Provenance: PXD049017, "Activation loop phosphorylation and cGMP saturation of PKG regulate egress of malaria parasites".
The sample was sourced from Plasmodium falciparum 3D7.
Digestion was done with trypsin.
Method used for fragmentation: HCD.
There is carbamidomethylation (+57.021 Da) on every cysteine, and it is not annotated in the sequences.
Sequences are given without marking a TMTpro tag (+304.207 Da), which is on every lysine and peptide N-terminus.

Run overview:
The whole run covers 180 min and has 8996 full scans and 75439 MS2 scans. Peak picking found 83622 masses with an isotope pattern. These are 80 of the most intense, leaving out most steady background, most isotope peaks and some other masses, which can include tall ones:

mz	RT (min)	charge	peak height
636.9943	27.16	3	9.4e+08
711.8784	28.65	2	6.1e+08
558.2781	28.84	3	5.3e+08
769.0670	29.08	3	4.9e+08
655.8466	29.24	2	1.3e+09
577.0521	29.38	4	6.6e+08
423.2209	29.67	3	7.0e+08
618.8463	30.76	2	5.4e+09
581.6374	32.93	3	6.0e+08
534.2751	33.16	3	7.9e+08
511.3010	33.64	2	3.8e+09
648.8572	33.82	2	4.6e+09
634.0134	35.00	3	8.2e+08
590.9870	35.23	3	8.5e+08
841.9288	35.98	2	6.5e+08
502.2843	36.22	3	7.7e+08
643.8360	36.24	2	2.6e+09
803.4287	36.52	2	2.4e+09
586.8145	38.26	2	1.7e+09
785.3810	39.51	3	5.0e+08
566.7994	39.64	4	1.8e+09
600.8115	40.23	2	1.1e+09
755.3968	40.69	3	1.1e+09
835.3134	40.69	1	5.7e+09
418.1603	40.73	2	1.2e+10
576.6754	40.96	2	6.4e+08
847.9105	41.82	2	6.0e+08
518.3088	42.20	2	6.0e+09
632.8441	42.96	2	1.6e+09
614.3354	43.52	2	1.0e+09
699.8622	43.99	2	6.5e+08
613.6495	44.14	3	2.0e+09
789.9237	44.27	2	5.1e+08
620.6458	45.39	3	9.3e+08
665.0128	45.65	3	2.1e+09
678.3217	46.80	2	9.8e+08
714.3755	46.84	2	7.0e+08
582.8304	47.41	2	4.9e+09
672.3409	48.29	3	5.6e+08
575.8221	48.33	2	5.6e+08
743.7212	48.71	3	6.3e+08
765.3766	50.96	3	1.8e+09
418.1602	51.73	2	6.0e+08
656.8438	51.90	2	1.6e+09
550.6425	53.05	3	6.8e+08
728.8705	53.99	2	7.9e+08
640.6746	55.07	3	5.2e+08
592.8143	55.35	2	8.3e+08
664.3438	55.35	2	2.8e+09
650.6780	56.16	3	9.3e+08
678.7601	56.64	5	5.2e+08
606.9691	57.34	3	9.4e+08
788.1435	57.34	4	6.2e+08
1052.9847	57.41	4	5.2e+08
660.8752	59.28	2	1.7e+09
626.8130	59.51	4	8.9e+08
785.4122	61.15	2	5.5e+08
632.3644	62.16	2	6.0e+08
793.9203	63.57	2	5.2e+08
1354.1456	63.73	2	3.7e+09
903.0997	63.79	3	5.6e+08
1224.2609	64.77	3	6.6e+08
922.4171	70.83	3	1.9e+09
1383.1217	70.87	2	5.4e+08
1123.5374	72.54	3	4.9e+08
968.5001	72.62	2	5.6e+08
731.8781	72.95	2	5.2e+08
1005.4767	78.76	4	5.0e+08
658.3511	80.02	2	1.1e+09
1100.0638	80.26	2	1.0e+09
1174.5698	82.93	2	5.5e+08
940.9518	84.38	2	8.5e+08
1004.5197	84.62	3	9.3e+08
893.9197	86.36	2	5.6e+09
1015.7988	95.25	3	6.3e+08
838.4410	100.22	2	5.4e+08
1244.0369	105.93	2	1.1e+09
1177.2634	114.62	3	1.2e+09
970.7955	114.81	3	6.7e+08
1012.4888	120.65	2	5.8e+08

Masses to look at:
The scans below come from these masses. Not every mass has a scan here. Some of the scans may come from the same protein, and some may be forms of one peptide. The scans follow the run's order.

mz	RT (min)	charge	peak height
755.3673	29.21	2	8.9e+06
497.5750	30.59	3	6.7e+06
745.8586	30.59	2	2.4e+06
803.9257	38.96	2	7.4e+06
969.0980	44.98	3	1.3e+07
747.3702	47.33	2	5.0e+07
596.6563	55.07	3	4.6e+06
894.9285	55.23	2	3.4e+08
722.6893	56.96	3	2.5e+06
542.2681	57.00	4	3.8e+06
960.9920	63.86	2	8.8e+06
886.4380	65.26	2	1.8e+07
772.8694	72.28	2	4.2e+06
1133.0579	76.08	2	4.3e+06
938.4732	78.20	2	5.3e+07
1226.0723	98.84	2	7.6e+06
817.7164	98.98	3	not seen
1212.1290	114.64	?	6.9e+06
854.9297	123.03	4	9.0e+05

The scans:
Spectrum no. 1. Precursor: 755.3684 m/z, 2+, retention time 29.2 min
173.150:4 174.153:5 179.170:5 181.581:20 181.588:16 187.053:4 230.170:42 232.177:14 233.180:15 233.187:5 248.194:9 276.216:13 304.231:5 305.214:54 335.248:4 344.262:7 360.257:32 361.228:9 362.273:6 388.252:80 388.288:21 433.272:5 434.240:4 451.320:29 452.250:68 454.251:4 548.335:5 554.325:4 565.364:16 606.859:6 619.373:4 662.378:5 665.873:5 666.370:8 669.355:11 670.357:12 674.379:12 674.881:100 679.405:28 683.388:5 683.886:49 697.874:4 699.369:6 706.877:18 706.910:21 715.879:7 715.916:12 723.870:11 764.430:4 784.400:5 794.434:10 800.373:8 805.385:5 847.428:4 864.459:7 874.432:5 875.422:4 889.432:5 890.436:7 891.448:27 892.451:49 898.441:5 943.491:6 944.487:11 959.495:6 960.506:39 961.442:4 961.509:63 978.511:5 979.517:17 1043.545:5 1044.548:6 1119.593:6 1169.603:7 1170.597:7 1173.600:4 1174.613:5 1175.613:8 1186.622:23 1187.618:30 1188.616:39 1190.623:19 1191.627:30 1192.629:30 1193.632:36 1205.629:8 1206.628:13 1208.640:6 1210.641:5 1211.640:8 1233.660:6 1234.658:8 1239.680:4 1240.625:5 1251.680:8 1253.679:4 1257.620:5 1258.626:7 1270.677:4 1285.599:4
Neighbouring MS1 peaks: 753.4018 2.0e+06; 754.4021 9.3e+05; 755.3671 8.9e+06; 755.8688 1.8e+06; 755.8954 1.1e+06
Rank 1: M[Oxidation]PS[Phospho]DNNK
ID confidence: very likely, 90%
From: RAVE complex protein Rav1 C-terminal domain-containing protein (PF3D7_0804500, A0A143ZZV5)
Annotated peaks:
ion	m/z
y1	451.320
y2	565.364
y3	679.405
y4	794.434
b1	452.250
y2-NH3	548.335
y3-NH3	662.378
y6-H3PO4	960.506
cleaved tag	305.214

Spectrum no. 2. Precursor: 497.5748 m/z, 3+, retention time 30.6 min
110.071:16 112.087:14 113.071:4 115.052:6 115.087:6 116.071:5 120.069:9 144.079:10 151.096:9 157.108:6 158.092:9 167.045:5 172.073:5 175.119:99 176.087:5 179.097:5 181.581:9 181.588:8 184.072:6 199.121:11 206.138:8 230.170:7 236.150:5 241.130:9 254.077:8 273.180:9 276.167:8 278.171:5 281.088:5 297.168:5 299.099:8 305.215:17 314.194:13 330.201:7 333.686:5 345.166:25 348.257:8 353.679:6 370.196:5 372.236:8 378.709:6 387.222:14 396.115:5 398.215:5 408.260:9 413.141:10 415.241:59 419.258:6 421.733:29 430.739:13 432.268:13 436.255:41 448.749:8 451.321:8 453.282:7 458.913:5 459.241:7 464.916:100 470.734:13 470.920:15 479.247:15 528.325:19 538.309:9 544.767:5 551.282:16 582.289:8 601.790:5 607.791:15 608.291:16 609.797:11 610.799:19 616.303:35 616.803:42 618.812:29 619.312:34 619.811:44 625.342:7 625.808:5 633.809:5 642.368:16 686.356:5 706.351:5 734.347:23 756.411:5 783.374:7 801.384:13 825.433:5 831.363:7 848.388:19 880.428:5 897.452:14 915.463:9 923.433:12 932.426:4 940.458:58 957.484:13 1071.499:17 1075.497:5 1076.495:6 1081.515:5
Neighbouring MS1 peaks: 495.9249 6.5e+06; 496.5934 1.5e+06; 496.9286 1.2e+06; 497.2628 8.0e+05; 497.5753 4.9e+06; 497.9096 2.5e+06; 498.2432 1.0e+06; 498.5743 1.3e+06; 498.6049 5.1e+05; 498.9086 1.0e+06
Rank 1: MDS[Phospho]NNITRR
ID confidence: near certain, 99%
From: Major facilitator superfamily domain-containing protein, putative (PF3D7_1428200, Q8ILI3)
Annotated peaks:
ion	m/z
y1	175.119
y3	432.268
y4++	273.180
y5++	330.201
y6++	387.222
b1	436.255
b2	551.282
y1-H2O	157.108
y1-NH3	158.092
y2-NH3	314.194
y3-NH3	415.241
y4-NH3	528.325
y5-NH3	642.368
y6-NH3	756.411
y6-NH3++	378.709
y7-H3PO4++	421.733
y8-H3PO4	957.484
y8-H3PO4++	479.247
b4-H3PO4	734.347
b5-H3PO4	848.388
a1	408.260
precursor-H3PO4+++	464.916
immonium R-NH3	112.087
cleaved tag	305.215

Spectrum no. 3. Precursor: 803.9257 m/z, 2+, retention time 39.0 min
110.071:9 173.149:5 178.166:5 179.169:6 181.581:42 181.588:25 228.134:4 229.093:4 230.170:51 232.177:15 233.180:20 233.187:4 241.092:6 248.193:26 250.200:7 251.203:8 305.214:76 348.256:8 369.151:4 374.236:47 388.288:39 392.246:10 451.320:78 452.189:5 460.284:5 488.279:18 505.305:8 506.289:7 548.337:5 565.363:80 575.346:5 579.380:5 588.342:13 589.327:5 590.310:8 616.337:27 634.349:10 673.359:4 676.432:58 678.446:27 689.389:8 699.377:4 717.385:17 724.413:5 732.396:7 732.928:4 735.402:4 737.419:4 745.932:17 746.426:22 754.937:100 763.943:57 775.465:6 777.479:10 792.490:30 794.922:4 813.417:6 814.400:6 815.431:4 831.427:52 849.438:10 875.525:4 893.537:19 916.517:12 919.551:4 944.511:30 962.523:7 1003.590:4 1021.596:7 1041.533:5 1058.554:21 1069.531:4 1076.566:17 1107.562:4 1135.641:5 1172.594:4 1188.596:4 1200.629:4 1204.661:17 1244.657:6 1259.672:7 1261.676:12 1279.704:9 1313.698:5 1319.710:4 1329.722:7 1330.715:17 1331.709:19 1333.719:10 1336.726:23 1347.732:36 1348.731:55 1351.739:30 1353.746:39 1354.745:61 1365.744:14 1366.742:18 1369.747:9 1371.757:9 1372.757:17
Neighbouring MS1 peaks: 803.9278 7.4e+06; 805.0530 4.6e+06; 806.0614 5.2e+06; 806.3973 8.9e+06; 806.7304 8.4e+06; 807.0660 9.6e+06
Rank 1: S[Phospho]NQTNINK
ID confidence: very likely, 90%
Runners-up: SNQT[Phospho]NINK [long shot, 5%]
Too few site-determining ions to place the modification firmly.
From: DIX domain-containing protein, putative (PF3D7_1421000, Q8ILP0)
Annotated peaks for the first candidate:
ion	m/z
y1	451.320
y2	565.363
y3	678.446
y4	792.490
y5	893.537
y6	1021.596
y7	1135.641
y2-NH3	548.337
y4-NH3	775.465
y5-H2O	875.525
y6-H2O	1003.590
b2-H3PO4	488.279
b3-H3PO4	616.337
b4-H3PO4	717.385
b5-H3PO4	831.427
b6-H3PO4	944.511
b7-H3PO4	1058.554
precursor-H3PO4++	754.937
precursor-H2O++	794.922
cleaved tag	305.214

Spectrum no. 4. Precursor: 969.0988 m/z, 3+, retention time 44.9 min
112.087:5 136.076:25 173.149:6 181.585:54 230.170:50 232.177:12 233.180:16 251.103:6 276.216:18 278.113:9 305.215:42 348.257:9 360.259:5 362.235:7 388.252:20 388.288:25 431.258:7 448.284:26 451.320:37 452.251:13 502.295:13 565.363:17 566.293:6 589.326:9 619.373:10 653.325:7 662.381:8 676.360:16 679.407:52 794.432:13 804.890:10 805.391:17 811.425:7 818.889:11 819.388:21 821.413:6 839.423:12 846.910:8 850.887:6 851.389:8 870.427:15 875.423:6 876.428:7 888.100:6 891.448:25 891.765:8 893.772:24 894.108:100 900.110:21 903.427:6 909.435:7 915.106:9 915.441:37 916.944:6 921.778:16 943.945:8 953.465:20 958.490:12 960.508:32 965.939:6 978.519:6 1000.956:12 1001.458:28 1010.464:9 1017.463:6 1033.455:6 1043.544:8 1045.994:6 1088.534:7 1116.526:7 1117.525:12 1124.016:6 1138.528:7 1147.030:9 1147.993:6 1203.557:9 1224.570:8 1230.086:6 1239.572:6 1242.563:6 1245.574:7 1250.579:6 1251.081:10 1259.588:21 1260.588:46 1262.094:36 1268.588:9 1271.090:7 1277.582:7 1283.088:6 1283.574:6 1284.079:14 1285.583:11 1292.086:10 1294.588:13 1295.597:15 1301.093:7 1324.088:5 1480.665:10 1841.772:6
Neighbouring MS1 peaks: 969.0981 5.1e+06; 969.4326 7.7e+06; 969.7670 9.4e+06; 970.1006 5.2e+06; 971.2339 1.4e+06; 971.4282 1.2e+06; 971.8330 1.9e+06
Compared with scan 1, the neutral mass is about 1395.55 Da heavier. The peaks in common include that scan's b1, y1, y2, y3 and y4.
Rank 1: M[Oxidation]NSSYNYSYNRM[Oxidation]PS[Phospho]DNNK
ID confidence: toss-up, 60%
Runners-up: M[Oxidation]NSSYNYS[Phospho]YNRM[Oxidation]PSDNNK [long shot, 20%]; M[Oxidation]NSSYNY[Phospho]SYNRM[Oxidation]PSDNNK [long shot, 15%]; M[Oxidation]NSSYNYSY[Phospho]NRM[Oxidation]PSDNNK [long shot, 5%]
Too few site-determining ions to place the modification firmly.
From: RAVE complex protein Rav1 C-terminal domain-containing protein (PF3D7_0804500, A0A143ZZV5)
Annotated peaks for the first candidate:
ion	m/z
y1	451.320
y2	565.363
y3	679.407
y4	794.432
b1	452.251
b2	566.293
b3	653.325
b5	903.427
b6	1017.463
b11++	850.887
y3-NH3	662.381
y6-H3PO4	960.508
b2-CH4SO	502.295
b3-CH4SO	589.326
b4-CH4SO	676.360
b5-CH4SO	839.423
b6-CH4SO	953.465
b7-CH4SO	1116.526
b8-CH4SO	1203.557
b10-CH4SO	1480.665
a5	875.423
immonium R-NH3	112.087
immonium Y	136.076
cleaved tag	305.215
b11++ isotope	851.389
a5 isotope	876.428

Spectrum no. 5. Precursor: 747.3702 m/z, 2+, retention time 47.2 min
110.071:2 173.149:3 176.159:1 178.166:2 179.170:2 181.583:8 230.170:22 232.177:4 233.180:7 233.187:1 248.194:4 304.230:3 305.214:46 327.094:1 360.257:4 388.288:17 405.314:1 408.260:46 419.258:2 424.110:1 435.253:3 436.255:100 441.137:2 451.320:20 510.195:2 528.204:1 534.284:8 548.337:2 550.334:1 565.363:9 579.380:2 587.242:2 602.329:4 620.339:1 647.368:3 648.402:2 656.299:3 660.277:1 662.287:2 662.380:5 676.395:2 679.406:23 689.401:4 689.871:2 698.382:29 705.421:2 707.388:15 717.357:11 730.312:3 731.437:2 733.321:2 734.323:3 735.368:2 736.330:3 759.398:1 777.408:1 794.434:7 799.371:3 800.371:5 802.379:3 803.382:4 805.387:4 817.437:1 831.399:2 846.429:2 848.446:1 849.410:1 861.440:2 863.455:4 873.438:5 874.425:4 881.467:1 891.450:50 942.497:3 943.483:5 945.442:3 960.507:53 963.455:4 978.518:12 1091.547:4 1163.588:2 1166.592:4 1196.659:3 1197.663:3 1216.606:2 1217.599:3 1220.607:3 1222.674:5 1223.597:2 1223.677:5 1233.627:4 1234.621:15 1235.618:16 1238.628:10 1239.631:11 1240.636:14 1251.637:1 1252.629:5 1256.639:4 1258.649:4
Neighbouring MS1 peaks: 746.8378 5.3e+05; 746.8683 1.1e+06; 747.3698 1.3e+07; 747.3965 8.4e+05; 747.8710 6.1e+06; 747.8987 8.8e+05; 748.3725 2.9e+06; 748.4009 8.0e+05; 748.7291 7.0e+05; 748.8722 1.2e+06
Relative to scan 1, this peptide measures about 16.00 Da lighter. Recurring here: scan 1's y1, y2, y3 and y4. Shifted by that mass: scan 1's b1 to 436.255.
Rank 1: MPS[Phospho]DNNK
ID confidence: near certain, 99%
From: RAVE complex protein Rav1 C-terminal domain-containing protein (PF3D7_0804500, A0A143ZZV5)
Annotated peaks:
ion	m/z
y1	451.320
y2	565.363
y3	679.406
y4	794.434
b1	436.255
y2-NH3	548.337
y3-NH3	662.380
y4-NH3	777.408
y5-H3PO4	863.455
y6-H3PO4	960.507
b3-H3PO4	602.329
b4-H3PO4	717.357
b5-H3PO4	831.399
b6-H3PO4	945.442
a1	408.260
precursor-H3PO4++	698.382
cleaved tag	305.214

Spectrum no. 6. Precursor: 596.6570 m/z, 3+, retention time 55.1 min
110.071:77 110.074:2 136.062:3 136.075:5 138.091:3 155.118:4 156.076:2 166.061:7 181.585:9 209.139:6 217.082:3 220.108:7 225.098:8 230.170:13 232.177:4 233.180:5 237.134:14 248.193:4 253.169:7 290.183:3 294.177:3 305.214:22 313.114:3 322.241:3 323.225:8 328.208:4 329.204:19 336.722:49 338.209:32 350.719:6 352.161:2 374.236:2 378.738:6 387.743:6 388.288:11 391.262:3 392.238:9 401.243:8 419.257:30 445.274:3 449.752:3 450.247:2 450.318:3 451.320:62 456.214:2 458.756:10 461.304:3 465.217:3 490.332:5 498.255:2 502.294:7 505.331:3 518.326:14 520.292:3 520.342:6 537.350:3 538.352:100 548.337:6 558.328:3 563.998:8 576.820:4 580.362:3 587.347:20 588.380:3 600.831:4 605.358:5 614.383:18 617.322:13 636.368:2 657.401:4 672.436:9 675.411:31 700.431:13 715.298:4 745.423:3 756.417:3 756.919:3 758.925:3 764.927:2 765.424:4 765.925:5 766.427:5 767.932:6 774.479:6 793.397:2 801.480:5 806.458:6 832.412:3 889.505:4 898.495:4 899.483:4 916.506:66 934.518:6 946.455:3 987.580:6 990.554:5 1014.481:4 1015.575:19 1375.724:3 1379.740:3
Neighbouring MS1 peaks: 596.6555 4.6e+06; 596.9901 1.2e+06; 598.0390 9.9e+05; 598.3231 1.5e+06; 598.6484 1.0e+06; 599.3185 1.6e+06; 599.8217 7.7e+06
Rank 1: NVS[Phospho]ITDVHSK
ID confidence: near certain, 99%
From: Peptidyl-prolyl cis-trans isomerase (PF3D7_0803000, Q8IAN0)
Annotated peaks:
ion	m/z
y1	451.320
y2	538.352
y3	675.411
y3++	338.209
y4	774.479
y4++	387.743
y5	889.505
y6	990.554
b1	419.257
b2	518.326
b6	1014.481
y2-H2O	520.342
y3-H2O	657.401
y3-H2O++	329.204
y4-H2O++	378.738
y9-H3PO4++	636.368
b3-H3PO4	587.347
b4-H3PO4	700.431
b5-H3PO4	801.480
b6-H3PO4	916.506
b7-H3PO4	1015.575
b8-H3PO4++	576.820
a1	391.262
a2	490.332
precursor-H3PO4+++	563.998
internal-VH-CO	209.139
internal-TD	217.082
internal-HS	225.098
internal-VH	237.134
internal-DVH	352.161
immonium H	110.071
cleaved tag	305.214

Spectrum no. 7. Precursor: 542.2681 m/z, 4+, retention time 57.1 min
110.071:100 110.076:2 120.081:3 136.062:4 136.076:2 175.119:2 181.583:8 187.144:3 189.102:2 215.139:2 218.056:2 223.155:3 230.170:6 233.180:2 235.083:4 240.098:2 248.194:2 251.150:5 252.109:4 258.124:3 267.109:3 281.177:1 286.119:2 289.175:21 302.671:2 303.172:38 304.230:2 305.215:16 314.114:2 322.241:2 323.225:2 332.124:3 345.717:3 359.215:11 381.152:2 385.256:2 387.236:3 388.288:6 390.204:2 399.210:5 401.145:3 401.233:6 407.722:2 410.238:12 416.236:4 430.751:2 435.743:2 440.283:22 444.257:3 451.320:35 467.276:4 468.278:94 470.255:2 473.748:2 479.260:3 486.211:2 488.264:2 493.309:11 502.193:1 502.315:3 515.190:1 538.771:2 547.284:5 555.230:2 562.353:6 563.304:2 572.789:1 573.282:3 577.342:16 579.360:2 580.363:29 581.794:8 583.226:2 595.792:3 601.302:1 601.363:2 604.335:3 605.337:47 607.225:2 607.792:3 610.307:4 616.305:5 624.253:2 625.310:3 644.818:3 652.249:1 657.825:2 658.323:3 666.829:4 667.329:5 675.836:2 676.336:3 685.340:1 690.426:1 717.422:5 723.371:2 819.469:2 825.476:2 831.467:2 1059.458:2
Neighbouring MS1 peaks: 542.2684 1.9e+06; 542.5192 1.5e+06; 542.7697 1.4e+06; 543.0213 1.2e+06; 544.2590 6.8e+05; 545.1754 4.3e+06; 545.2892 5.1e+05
Rank 1: YHLTSS[Phospho]FDNHEK
ID confidence: very likely, 90%
Runners-up: YHLTS[Phospho]SFDNHEK [long shot, 10%]
Too few site-determining ions to place the modification firmly.
From: Peptidyl-prolyl cis-trans isomerase (PF3D7_0803000, Q8IAN0)
Annotated peaks for the first candidate:
ion	m/z
y1	451.320
y2	580.363
y3	717.422
y3++	359.215
y4	831.467
y4++	416.236
y5++	473.748
y6++	547.284
b1	468.278
b2	605.337
b2++	303.172
b4	819.469
b4++	410.238
y2-H2O	562.353
y4-NH3++	407.722
y6-NH3++	538.771
y7-H3PO4++	581.794
y8-H3PO4++	625.310
y9-H3PO4++	675.836
b4-H2O++	401.233
b6-H3PO4++	488.264
b9-H3PO4++	676.336
a1	440.283
a2	577.342
a3	690.426
internal-LT-CO	187.144
internal-LT	215.139
internal-HL-CO	223.155
internal-HL	251.150
internal-NH	252.109
internal-HE	267.109
internal-NHE	381.152
immonium H	110.071
immonium F	120.081
immonium Y	136.076
cleaved tag	305.215

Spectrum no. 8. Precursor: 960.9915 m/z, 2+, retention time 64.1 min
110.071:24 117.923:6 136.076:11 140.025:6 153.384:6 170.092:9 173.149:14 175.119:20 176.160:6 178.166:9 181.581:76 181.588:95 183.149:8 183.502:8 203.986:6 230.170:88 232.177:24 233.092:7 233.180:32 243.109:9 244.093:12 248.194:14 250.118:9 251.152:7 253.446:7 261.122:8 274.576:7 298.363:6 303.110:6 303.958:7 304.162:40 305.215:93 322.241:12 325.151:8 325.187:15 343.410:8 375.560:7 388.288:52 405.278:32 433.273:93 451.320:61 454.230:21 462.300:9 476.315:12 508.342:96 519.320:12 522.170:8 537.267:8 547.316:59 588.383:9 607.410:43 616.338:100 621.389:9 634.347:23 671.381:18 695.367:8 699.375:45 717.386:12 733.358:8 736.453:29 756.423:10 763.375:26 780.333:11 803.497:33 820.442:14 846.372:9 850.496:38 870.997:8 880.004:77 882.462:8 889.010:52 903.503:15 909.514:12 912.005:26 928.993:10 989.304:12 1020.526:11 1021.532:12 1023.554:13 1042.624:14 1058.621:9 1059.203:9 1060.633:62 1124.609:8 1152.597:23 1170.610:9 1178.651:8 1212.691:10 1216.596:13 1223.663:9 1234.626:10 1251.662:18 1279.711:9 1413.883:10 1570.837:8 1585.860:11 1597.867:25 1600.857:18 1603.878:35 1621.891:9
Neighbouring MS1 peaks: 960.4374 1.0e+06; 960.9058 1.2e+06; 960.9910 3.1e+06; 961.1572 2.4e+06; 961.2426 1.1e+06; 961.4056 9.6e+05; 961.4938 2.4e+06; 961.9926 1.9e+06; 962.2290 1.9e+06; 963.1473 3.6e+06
Rank 1: QNS[Phospho]M[Oxidation]PLNEVGK
ID confidence: near certain, 99%
From: RAVE complex protein Rav1 C-terminal domain-containing protein (PF3D7_0804500, A0A143ZZV5)
Annotated peaks:
ion	m/z
y1	451.320
y2	508.342
y3	607.410
y4	736.453
y5	850.496
y7	1060.633
b1	433.273
b2	547.316
y7-H2O	1042.624
b3-H3PO4	616.338
b4-H3PO4	763.375
b8-H3PO4	1216.596
a1	405.278
a2	519.320
precursor-H3PO4++	912.005
precursor-CH4SO++	928.993
internal-PLN	325.187
internal-PLNE	454.230
cleaved tag	305.215

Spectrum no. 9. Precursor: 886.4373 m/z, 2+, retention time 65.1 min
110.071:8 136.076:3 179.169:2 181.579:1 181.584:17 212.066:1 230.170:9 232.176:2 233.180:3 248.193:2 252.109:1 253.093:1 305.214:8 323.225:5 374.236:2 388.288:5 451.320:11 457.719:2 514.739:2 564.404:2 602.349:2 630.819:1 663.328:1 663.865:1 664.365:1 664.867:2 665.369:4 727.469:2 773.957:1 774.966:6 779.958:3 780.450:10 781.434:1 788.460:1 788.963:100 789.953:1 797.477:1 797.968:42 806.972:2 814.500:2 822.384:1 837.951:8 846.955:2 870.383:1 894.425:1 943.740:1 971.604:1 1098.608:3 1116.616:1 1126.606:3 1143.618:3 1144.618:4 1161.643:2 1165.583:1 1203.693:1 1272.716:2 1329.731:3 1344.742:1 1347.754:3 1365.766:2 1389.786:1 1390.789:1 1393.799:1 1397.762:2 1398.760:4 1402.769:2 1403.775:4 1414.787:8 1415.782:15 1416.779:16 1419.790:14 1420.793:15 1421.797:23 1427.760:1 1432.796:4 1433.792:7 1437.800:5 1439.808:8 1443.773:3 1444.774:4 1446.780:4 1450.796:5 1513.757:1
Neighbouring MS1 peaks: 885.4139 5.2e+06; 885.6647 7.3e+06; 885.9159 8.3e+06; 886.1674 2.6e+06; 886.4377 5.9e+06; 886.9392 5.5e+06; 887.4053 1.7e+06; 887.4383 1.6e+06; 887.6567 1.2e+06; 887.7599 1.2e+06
Rank 1: S[Phospho]Y[Phospho]SRSYIK
ID confidence: toss-up, 50%
Runners-up: S[Phospho]YS[Phospho]RSYIK [long shot, 30%]; SY[Phospho]S[Phospho]RSYIK [long shot, 5%]
Too few site-determining ions to place the modification firmly.
From: Major facilitator superfamily domain-containing protein, putative (PF3D7_1428200, Q8ILI3)
Annotated peaks for the first candidate:
ion	m/z
y1	451.320
y2	564.404
y3	727.469
y4	814.500
y4-NH3	797.477
immonium Y	136.076
cleaved tag	305.214

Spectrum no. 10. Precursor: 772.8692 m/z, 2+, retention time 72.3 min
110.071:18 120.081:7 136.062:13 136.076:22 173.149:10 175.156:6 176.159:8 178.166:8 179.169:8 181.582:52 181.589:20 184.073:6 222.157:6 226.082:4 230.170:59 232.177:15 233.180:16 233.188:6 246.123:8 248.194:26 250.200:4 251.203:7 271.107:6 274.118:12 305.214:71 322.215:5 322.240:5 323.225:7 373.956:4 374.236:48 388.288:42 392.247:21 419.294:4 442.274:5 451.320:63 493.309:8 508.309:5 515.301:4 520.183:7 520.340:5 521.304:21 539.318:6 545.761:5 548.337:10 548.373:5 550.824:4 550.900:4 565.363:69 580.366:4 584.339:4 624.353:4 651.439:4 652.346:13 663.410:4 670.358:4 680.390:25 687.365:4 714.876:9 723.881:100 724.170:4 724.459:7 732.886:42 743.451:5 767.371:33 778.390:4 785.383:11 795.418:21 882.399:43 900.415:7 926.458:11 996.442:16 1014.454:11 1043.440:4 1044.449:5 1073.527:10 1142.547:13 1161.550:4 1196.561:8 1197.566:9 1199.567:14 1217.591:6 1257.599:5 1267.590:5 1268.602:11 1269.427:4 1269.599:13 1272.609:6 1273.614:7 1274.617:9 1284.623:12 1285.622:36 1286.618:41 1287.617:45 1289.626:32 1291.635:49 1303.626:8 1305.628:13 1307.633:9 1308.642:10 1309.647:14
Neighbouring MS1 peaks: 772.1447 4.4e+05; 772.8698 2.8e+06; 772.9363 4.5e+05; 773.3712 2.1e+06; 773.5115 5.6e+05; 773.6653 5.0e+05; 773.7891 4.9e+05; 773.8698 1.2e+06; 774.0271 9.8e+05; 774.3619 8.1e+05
Rank 1: S[Phospho]FMDDNK
ID confidence: near certain, 99%
From: RAVE complex protein Rav1 C-terminal domain-containing protein (PF3D7_0804500, A0A143ZZV5)
Annotated peaks:
ion	m/z
y1	451.320
y2	565.363
y3	680.390
y4	795.418
y5	926.458
y6	1073.527
y2-NH3	548.337
y4-NH3	778.390
b2-H3PO4	521.304
b3-H3PO4	652.346
b4-H3PO4	767.371
b5-H3PO4	882.399
b6-H3PO4	996.442
precursor-H3PO4++	723.881
immonium F	120.081
cleaved tag	305.214

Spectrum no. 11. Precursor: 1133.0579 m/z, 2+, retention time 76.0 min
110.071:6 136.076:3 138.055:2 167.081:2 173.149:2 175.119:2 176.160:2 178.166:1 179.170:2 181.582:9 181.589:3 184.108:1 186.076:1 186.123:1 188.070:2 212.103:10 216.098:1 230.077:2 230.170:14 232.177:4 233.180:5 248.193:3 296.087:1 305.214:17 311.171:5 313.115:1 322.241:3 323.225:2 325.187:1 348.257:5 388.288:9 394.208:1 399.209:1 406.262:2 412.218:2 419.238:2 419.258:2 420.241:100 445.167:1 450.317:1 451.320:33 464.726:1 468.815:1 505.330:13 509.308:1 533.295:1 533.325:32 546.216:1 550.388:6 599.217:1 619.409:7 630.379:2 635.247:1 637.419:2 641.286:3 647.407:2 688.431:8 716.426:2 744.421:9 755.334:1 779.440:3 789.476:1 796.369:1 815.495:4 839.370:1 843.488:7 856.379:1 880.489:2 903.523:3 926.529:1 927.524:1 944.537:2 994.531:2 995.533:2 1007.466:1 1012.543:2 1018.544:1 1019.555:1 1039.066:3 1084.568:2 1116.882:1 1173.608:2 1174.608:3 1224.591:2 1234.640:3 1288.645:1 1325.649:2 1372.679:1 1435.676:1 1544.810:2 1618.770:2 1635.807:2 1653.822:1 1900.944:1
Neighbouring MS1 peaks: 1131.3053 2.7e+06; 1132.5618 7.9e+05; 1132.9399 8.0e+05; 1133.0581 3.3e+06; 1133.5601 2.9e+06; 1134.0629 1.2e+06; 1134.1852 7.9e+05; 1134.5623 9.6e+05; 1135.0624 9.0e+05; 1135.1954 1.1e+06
Rank 1: DIPNVTNDNTCS[Phospho]VK
ID confidence: toss-up, 60%
Runners-up: DIPNVTNDNT[Phospho]CSVK [toss-up, 40%]
Too few site-determining ions to place the modification firmly.
From: RAVE complex protein Rav1 C-terminal domain-containing protein (PF3D7_0804500, A0A143ZZV5)
Annotated peaks for the first candidate:
ion	m/z
y1	451.320
y2	550.388
b1	420.241
b2	533.325
b3	630.379
b4	744.421
b5	843.488
b6	944.537
b8	1173.608
y3-H3PO4	619.409
y4-H3PO4	779.440
y5-H3PO4	880.489
y6-H3PO4	994.531
b6-H2O	926.529
a2	505.330
a4	716.426
a5	815.495
internal-PN-CO	184.108
internal-PN	212.103
internal-TN	216.098
internal-ND	230.077
internal-PNV	311.171
internal-IPN	325.187
internal-PNVT	412.218
internal-TNDN	445.167
internal-PNVTND	641.286
cleaved tag	305.214
y6-H3PO4 isotope	995.533

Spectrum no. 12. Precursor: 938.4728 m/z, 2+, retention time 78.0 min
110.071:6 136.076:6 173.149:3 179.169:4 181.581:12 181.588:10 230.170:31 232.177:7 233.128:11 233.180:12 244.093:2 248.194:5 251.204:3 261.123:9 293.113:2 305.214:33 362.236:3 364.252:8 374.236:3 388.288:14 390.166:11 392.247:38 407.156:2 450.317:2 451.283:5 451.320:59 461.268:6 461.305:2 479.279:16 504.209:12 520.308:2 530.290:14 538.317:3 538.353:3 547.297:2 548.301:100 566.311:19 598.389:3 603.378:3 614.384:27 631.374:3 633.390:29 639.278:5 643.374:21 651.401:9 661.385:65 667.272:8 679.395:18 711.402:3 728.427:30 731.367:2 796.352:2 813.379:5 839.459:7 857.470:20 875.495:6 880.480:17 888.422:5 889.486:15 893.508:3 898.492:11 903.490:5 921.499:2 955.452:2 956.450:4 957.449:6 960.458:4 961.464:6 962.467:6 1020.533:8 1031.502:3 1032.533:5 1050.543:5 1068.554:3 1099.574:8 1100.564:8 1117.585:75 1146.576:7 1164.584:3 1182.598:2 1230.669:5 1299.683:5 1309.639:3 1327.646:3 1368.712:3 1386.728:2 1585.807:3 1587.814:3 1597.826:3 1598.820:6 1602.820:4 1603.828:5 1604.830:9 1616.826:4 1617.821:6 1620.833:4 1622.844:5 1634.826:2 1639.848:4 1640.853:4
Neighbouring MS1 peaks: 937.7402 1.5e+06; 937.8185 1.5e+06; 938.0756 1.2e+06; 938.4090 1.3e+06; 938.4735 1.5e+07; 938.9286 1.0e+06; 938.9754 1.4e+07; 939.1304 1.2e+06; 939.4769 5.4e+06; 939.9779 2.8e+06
Rank 1: SSS[Phospho]IPYENYK
ID confidence: near certain, 99%
From: Major facilitator superfamily domain-containing protein, putative (PF3D7_1428200, Q8ILI3)
Annotated peaks:
ion	m/z
y1	451.320
y2	614.384
y3	728.427
y4	857.470
y5	1020.533
y6	1117.585
y7	1230.669
b1	392.247
b2	479.279
y3-NH3	711.402
y4-H2O	839.459
y6-H2O	1099.574
y6-NH3	1100.564
y8-H3PO4	1299.683
y9-H3PO4	1386.728
b2-H2O	461.268
b3-H3PO4	548.301
b4-H3PO4	661.385
b6-H3PO4	921.499
b7-H3PO4	1050.543
b8-H3PO4	1164.584
b9-H3PO4	1327.646
a1	364.252
a2	451.283
precursor-H3PO4++	889.486
internal-PY-CO	233.128
internal-EN	244.093
internal-PY	261.123
internal-YE	293.113
internal-PYE	390.166
internal-YEN	407.156
internal-PYEN	504.209
internal-PYENY	667.272
immonium Y	136.076
cleaved tag	305.214

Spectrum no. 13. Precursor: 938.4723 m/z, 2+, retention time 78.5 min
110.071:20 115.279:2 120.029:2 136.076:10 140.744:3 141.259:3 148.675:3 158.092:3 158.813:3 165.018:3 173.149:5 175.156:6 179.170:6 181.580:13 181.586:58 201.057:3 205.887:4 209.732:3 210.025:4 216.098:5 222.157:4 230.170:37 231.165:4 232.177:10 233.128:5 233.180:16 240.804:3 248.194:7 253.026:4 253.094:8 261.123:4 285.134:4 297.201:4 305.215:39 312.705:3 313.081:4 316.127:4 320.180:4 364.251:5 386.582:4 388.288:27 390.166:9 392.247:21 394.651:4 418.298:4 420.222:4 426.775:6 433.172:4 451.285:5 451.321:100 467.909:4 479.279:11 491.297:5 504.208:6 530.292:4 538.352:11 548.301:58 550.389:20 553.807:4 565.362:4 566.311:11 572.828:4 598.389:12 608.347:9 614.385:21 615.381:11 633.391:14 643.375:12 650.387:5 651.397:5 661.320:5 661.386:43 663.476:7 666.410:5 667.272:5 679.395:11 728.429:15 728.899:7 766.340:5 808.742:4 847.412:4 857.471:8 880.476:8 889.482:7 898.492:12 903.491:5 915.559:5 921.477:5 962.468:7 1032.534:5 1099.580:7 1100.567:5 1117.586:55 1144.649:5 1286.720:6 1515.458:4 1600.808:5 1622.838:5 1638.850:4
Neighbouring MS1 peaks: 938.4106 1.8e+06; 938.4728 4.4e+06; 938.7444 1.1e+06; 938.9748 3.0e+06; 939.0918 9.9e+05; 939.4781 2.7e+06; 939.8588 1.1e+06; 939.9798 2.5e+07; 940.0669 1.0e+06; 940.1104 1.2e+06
The same precursor as scan 12 and at about the same time. The peaks in common include that scan's b1, b2, y1, y2, y3, y4 and y6.
Rank 1: SSS[Phospho]IPYENYK
ID confidence: near certain, 98%
From: Major facilitator superfamily domain-containing protein, putative (PF3D7_1428200, Q8ILI3)
Annotated peaks:
ion	m/z
y1	451.321
y2	614.385
y3	728.429
y4	857.471
y6	1117.586
b1	392.247
b2	479.279
y6-H2O	1099.580
y6-NH3	1100.567
b3-H3PO4	548.301
b4-H3PO4	661.386
a1	364.251
a2	451.285
precursor-H3PO4++	889.482
internal-PYE	390.166
internal-PYEN	504.208
internal-PYENY	667.272
immonium Y	136.076
cleaved tag	305.215

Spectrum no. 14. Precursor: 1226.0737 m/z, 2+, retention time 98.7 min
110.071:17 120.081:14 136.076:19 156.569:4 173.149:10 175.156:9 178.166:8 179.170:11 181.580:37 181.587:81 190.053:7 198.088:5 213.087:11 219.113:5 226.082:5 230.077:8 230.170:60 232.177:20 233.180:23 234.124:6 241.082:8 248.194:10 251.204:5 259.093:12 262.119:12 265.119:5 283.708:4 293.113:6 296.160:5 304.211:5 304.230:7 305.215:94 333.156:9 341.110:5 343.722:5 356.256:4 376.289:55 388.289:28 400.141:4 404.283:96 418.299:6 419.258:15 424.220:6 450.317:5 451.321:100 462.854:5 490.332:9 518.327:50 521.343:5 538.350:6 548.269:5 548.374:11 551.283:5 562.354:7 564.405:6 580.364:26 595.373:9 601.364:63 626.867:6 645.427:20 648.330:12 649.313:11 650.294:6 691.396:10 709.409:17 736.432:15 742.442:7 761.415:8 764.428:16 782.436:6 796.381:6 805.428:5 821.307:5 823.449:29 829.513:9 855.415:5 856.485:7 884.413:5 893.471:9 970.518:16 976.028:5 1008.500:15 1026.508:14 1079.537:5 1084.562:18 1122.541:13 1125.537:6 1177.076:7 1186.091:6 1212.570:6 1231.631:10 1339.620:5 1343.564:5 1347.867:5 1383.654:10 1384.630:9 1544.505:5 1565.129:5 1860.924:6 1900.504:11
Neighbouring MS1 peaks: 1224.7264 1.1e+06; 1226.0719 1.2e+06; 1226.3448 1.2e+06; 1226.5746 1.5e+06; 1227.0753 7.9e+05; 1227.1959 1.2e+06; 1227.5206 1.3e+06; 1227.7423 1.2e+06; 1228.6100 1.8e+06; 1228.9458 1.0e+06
Rank 1: VNT[Phospho]YEDNFNFNEEK
ID confidence: near certain, 99%
From: Major facilitator superfamily domain-containing protein, putative (PF3D7_1428200, Q8ILI3)
Annotated peaks:
ion	m/z
y1	451.321
y2	580.364
y3	709.409
y4	823.449
y5	970.518
y6	1084.562
y7	1231.631
b1	404.283
b2	518.327
y2-H2O	562.354
y3-H2O	691.396
b3-H3PO4	601.364
b4-H3PO4	764.428
b5-H3PO4	893.471
b6-H3PO4	1008.500
b7-H3PO4	1122.541
b9-H3PO4	1383.654
a1	376.289
a2	490.332
precursor-H3PO4++	1177.076
internal-DN	230.077
internal-NF-CO	234.124
internal-EE-H2O	241.082
internal-EE	259.093
internal-NF	262.119
internal-YE-CO	265.119
internal-YE	293.113
immonium F	120.081
immonium Y	136.076
cleaved tag	305.215

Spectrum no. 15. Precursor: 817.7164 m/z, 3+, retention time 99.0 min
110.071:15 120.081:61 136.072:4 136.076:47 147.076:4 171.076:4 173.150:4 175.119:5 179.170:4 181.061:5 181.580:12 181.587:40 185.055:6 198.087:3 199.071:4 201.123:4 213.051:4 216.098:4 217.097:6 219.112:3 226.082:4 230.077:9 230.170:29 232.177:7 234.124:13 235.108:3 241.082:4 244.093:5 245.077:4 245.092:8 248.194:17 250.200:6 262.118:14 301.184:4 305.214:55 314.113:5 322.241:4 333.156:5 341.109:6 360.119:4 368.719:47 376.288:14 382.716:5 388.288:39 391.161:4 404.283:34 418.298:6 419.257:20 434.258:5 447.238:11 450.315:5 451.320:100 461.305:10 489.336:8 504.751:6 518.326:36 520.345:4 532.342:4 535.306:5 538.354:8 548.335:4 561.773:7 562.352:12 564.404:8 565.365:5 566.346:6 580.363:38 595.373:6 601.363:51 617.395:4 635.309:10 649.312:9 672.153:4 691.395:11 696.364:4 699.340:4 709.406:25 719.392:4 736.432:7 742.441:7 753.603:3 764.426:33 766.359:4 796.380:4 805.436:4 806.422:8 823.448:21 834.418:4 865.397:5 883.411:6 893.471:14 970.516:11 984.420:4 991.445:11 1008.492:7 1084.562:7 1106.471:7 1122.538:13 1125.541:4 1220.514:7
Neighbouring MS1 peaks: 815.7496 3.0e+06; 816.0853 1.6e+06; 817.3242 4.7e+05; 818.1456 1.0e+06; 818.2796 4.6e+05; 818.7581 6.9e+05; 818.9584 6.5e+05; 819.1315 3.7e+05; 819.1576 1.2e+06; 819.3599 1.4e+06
Same neutral mass as scan 14, at another charge and at about the same time. The peaks in common include scan 14's b1, b2, y1, y2, y3, y4, y5 and y6.
Rank 1: VNT[Phospho]YEDNFNFNEEK
ID confidence: near certain, 99%
From: Major facilitator superfamily domain-containing protein, putative (PF3D7_1428200, Q8ILI3)
Annotated peaks:
ion	m/z
y1	451.320
y2	580.363
y3	709.406
y4	823.448
y5	970.516
y6	1084.562
b1	404.283
b2	518.326
b3	699.340
b5	991.445
b6	1106.471
b7	1220.514
y2-H2O	562.352
y3-H2O	691.395
y4-H2O	805.436
y4-NH3	806.422
b3-H3PO4	601.363
b4-H3PO4	764.426
b5-H3PO4	893.471
b6-H3PO4	1008.492
b7-H3PO4	1122.538
a1	376.288
internal-NE-CO	216.098
internal-NE-H2O	226.082
internal-DN	230.077
internal-NF-CO	234.124
internal-NE	244.093
internal-ED	245.077
internal-NF	262.118
internal-FNE	391.161
immonium F	120.081
immonium Y	136.076
cleaved tag	305.214

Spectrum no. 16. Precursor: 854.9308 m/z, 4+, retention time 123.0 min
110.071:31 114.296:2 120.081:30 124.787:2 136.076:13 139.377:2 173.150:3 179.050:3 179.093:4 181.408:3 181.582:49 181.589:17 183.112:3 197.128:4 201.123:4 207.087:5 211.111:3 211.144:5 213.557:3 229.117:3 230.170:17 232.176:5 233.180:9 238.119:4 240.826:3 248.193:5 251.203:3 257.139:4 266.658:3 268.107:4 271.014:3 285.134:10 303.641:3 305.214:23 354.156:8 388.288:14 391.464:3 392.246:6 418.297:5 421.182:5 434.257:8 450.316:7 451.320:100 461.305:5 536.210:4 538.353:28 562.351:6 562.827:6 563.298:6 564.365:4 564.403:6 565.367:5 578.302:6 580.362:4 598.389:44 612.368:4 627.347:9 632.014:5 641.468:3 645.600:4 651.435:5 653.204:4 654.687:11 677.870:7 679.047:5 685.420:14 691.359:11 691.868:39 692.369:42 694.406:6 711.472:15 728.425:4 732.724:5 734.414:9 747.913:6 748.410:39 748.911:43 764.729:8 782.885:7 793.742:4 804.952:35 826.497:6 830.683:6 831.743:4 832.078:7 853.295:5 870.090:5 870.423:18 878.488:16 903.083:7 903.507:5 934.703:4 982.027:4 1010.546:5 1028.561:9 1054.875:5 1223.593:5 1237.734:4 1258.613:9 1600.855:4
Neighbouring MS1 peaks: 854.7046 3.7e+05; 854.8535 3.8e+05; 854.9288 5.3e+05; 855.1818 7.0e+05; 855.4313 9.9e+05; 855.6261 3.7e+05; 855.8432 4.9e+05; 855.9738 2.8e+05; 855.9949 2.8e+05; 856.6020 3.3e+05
Rank 1: EEKEEEIIFHS[Phospho]VDDSDDLFK
ID confidence: near certain, 98%
From: Major facilitator superfamily domain-containing protein, putative (PF3D7_1428200, Q8ILI3)
Annotated peaks:
ion	m/z
y1	451.320
y2	598.389
y3	711.472
y4	826.497
y6	1028.561
y8	1258.613
b1	434.257
b2	563.298
b4++	562.827
b5++	627.347
b6++	691.868
b7++	748.410
b8++	804.952
b9++	878.488
y6-H2O	1010.546
immonium H	110.071
immonium F	120.081
cleaved tag	305.214
b6++ isotope	692.369
b7++ isotope	748.911

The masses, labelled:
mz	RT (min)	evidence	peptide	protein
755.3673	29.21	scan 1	M[Oxidation]PS[Phospho]DNNK	RAVE complex protein Rav1 C-terminal domain-containing protein (A0A143ZZV5)
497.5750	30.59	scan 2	MDS[Phospho]NNITRR	Major facilitator superfamily domain-containing protein, putative (Q8ILI3)
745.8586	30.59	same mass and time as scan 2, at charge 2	MDS[Phospho]NNITRR	Major facilitator superfamily domain-containing protein, putative (Q8ILI3)
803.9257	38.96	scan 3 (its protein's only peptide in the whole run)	S[Phospho]NQTNINK (site uncertain)	DIX domain-containing protein, putative (Q8ILP0) (rests on one peptide)
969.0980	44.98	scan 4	M[Oxidation]NSSYNYSYNRM[Oxidation]PS[Phospho]DNNK (site uncertain)	RAVE complex protein Rav1 C-terminal domain-containing protein (A0A143ZZV5)
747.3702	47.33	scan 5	MPS[Phospho]DNNK	RAVE complex protein Rav1 C-terminal domain-containing protein (A0A143ZZV5)
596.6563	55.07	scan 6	NVS[Phospho]ITDVHSK	Peptidyl-prolyl cis-trans isomerase (Q8IAN0)
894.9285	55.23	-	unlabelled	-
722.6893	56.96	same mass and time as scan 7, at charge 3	YHLTSS[Phospho]FDNHEK (site uncertain)	Peptidyl-prolyl cis-trans isomerase (Q8IAN0)
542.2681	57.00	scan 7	YHLTSS[Phospho]FDNHEK (site uncertain)	Peptidyl-prolyl cis-trans isomerase (Q8IAN0)
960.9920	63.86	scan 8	QNS[Phospho]M[Oxidation]PLNEVGK	RAVE complex protein Rav1 C-terminal domain-containing protein (A0A143ZZV5)
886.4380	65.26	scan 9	S[Phospho]Y[Phospho]SRSYIK (site uncertain)	Major facilitator superfamily domain-containing protein, putative (Q8ILI3)
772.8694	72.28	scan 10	S[Phospho]FMDDNK	RAVE complex protein Rav1 C-terminal domain-containing protein (A0A143ZZV5)
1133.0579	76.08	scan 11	DIPNVTNDNTCS[Phospho]VK (site uncertain)	RAVE complex protein Rav1 C-terminal domain-containing protein (A0A143ZZV5)
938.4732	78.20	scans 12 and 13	SSS[Phospho]IPYENYK	Major facilitator superfamily domain-containing protein, putative (Q8ILI3)
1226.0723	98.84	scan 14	VNT[Phospho]YEDNFNFNEEK	Major facilitator superfamily domain-containing protein, putative (Q8ILI3)
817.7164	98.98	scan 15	VNT[Phospho]YEDNFNFNEEK	Major facilitator superfamily domain-containing protein, putative (Q8ILI3)
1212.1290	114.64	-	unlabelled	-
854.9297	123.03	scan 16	EEKEEEIIFHS[Phospho]VDDSDDLFK	Major facilitator superfamily domain-containing protein, putative (Q8ILI3)

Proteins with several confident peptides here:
- Scans 1, 4, 5, 8, 10 and 11: 5 peptides of RAVE complex protein Rav1 C-terminal domain-containing protein (PF3D7_0804500, A0A143ZZV5). These scans cover residues 5133-5146, 5388-5394, 5725-5735 and 5897-5914 of its 6034 residues.
- Scans 2, 9, 12, 13, 14, 15 and 16: 5 peptides of Major facilitator superfamily domain-containing protein, putative (PF3D7_1428200, Q8ILI3). These scans cover residues 170-189, 410-423, 465-481 and 516-525 of its 809 residues.
- Scans 6 and 7: 2 peptides of Peptidyl-prolyl cis-trans isomerase (PF3D7_0803000, Q8IAN0). These scans cover residues 407-418 and 478-487 of its 677 residues.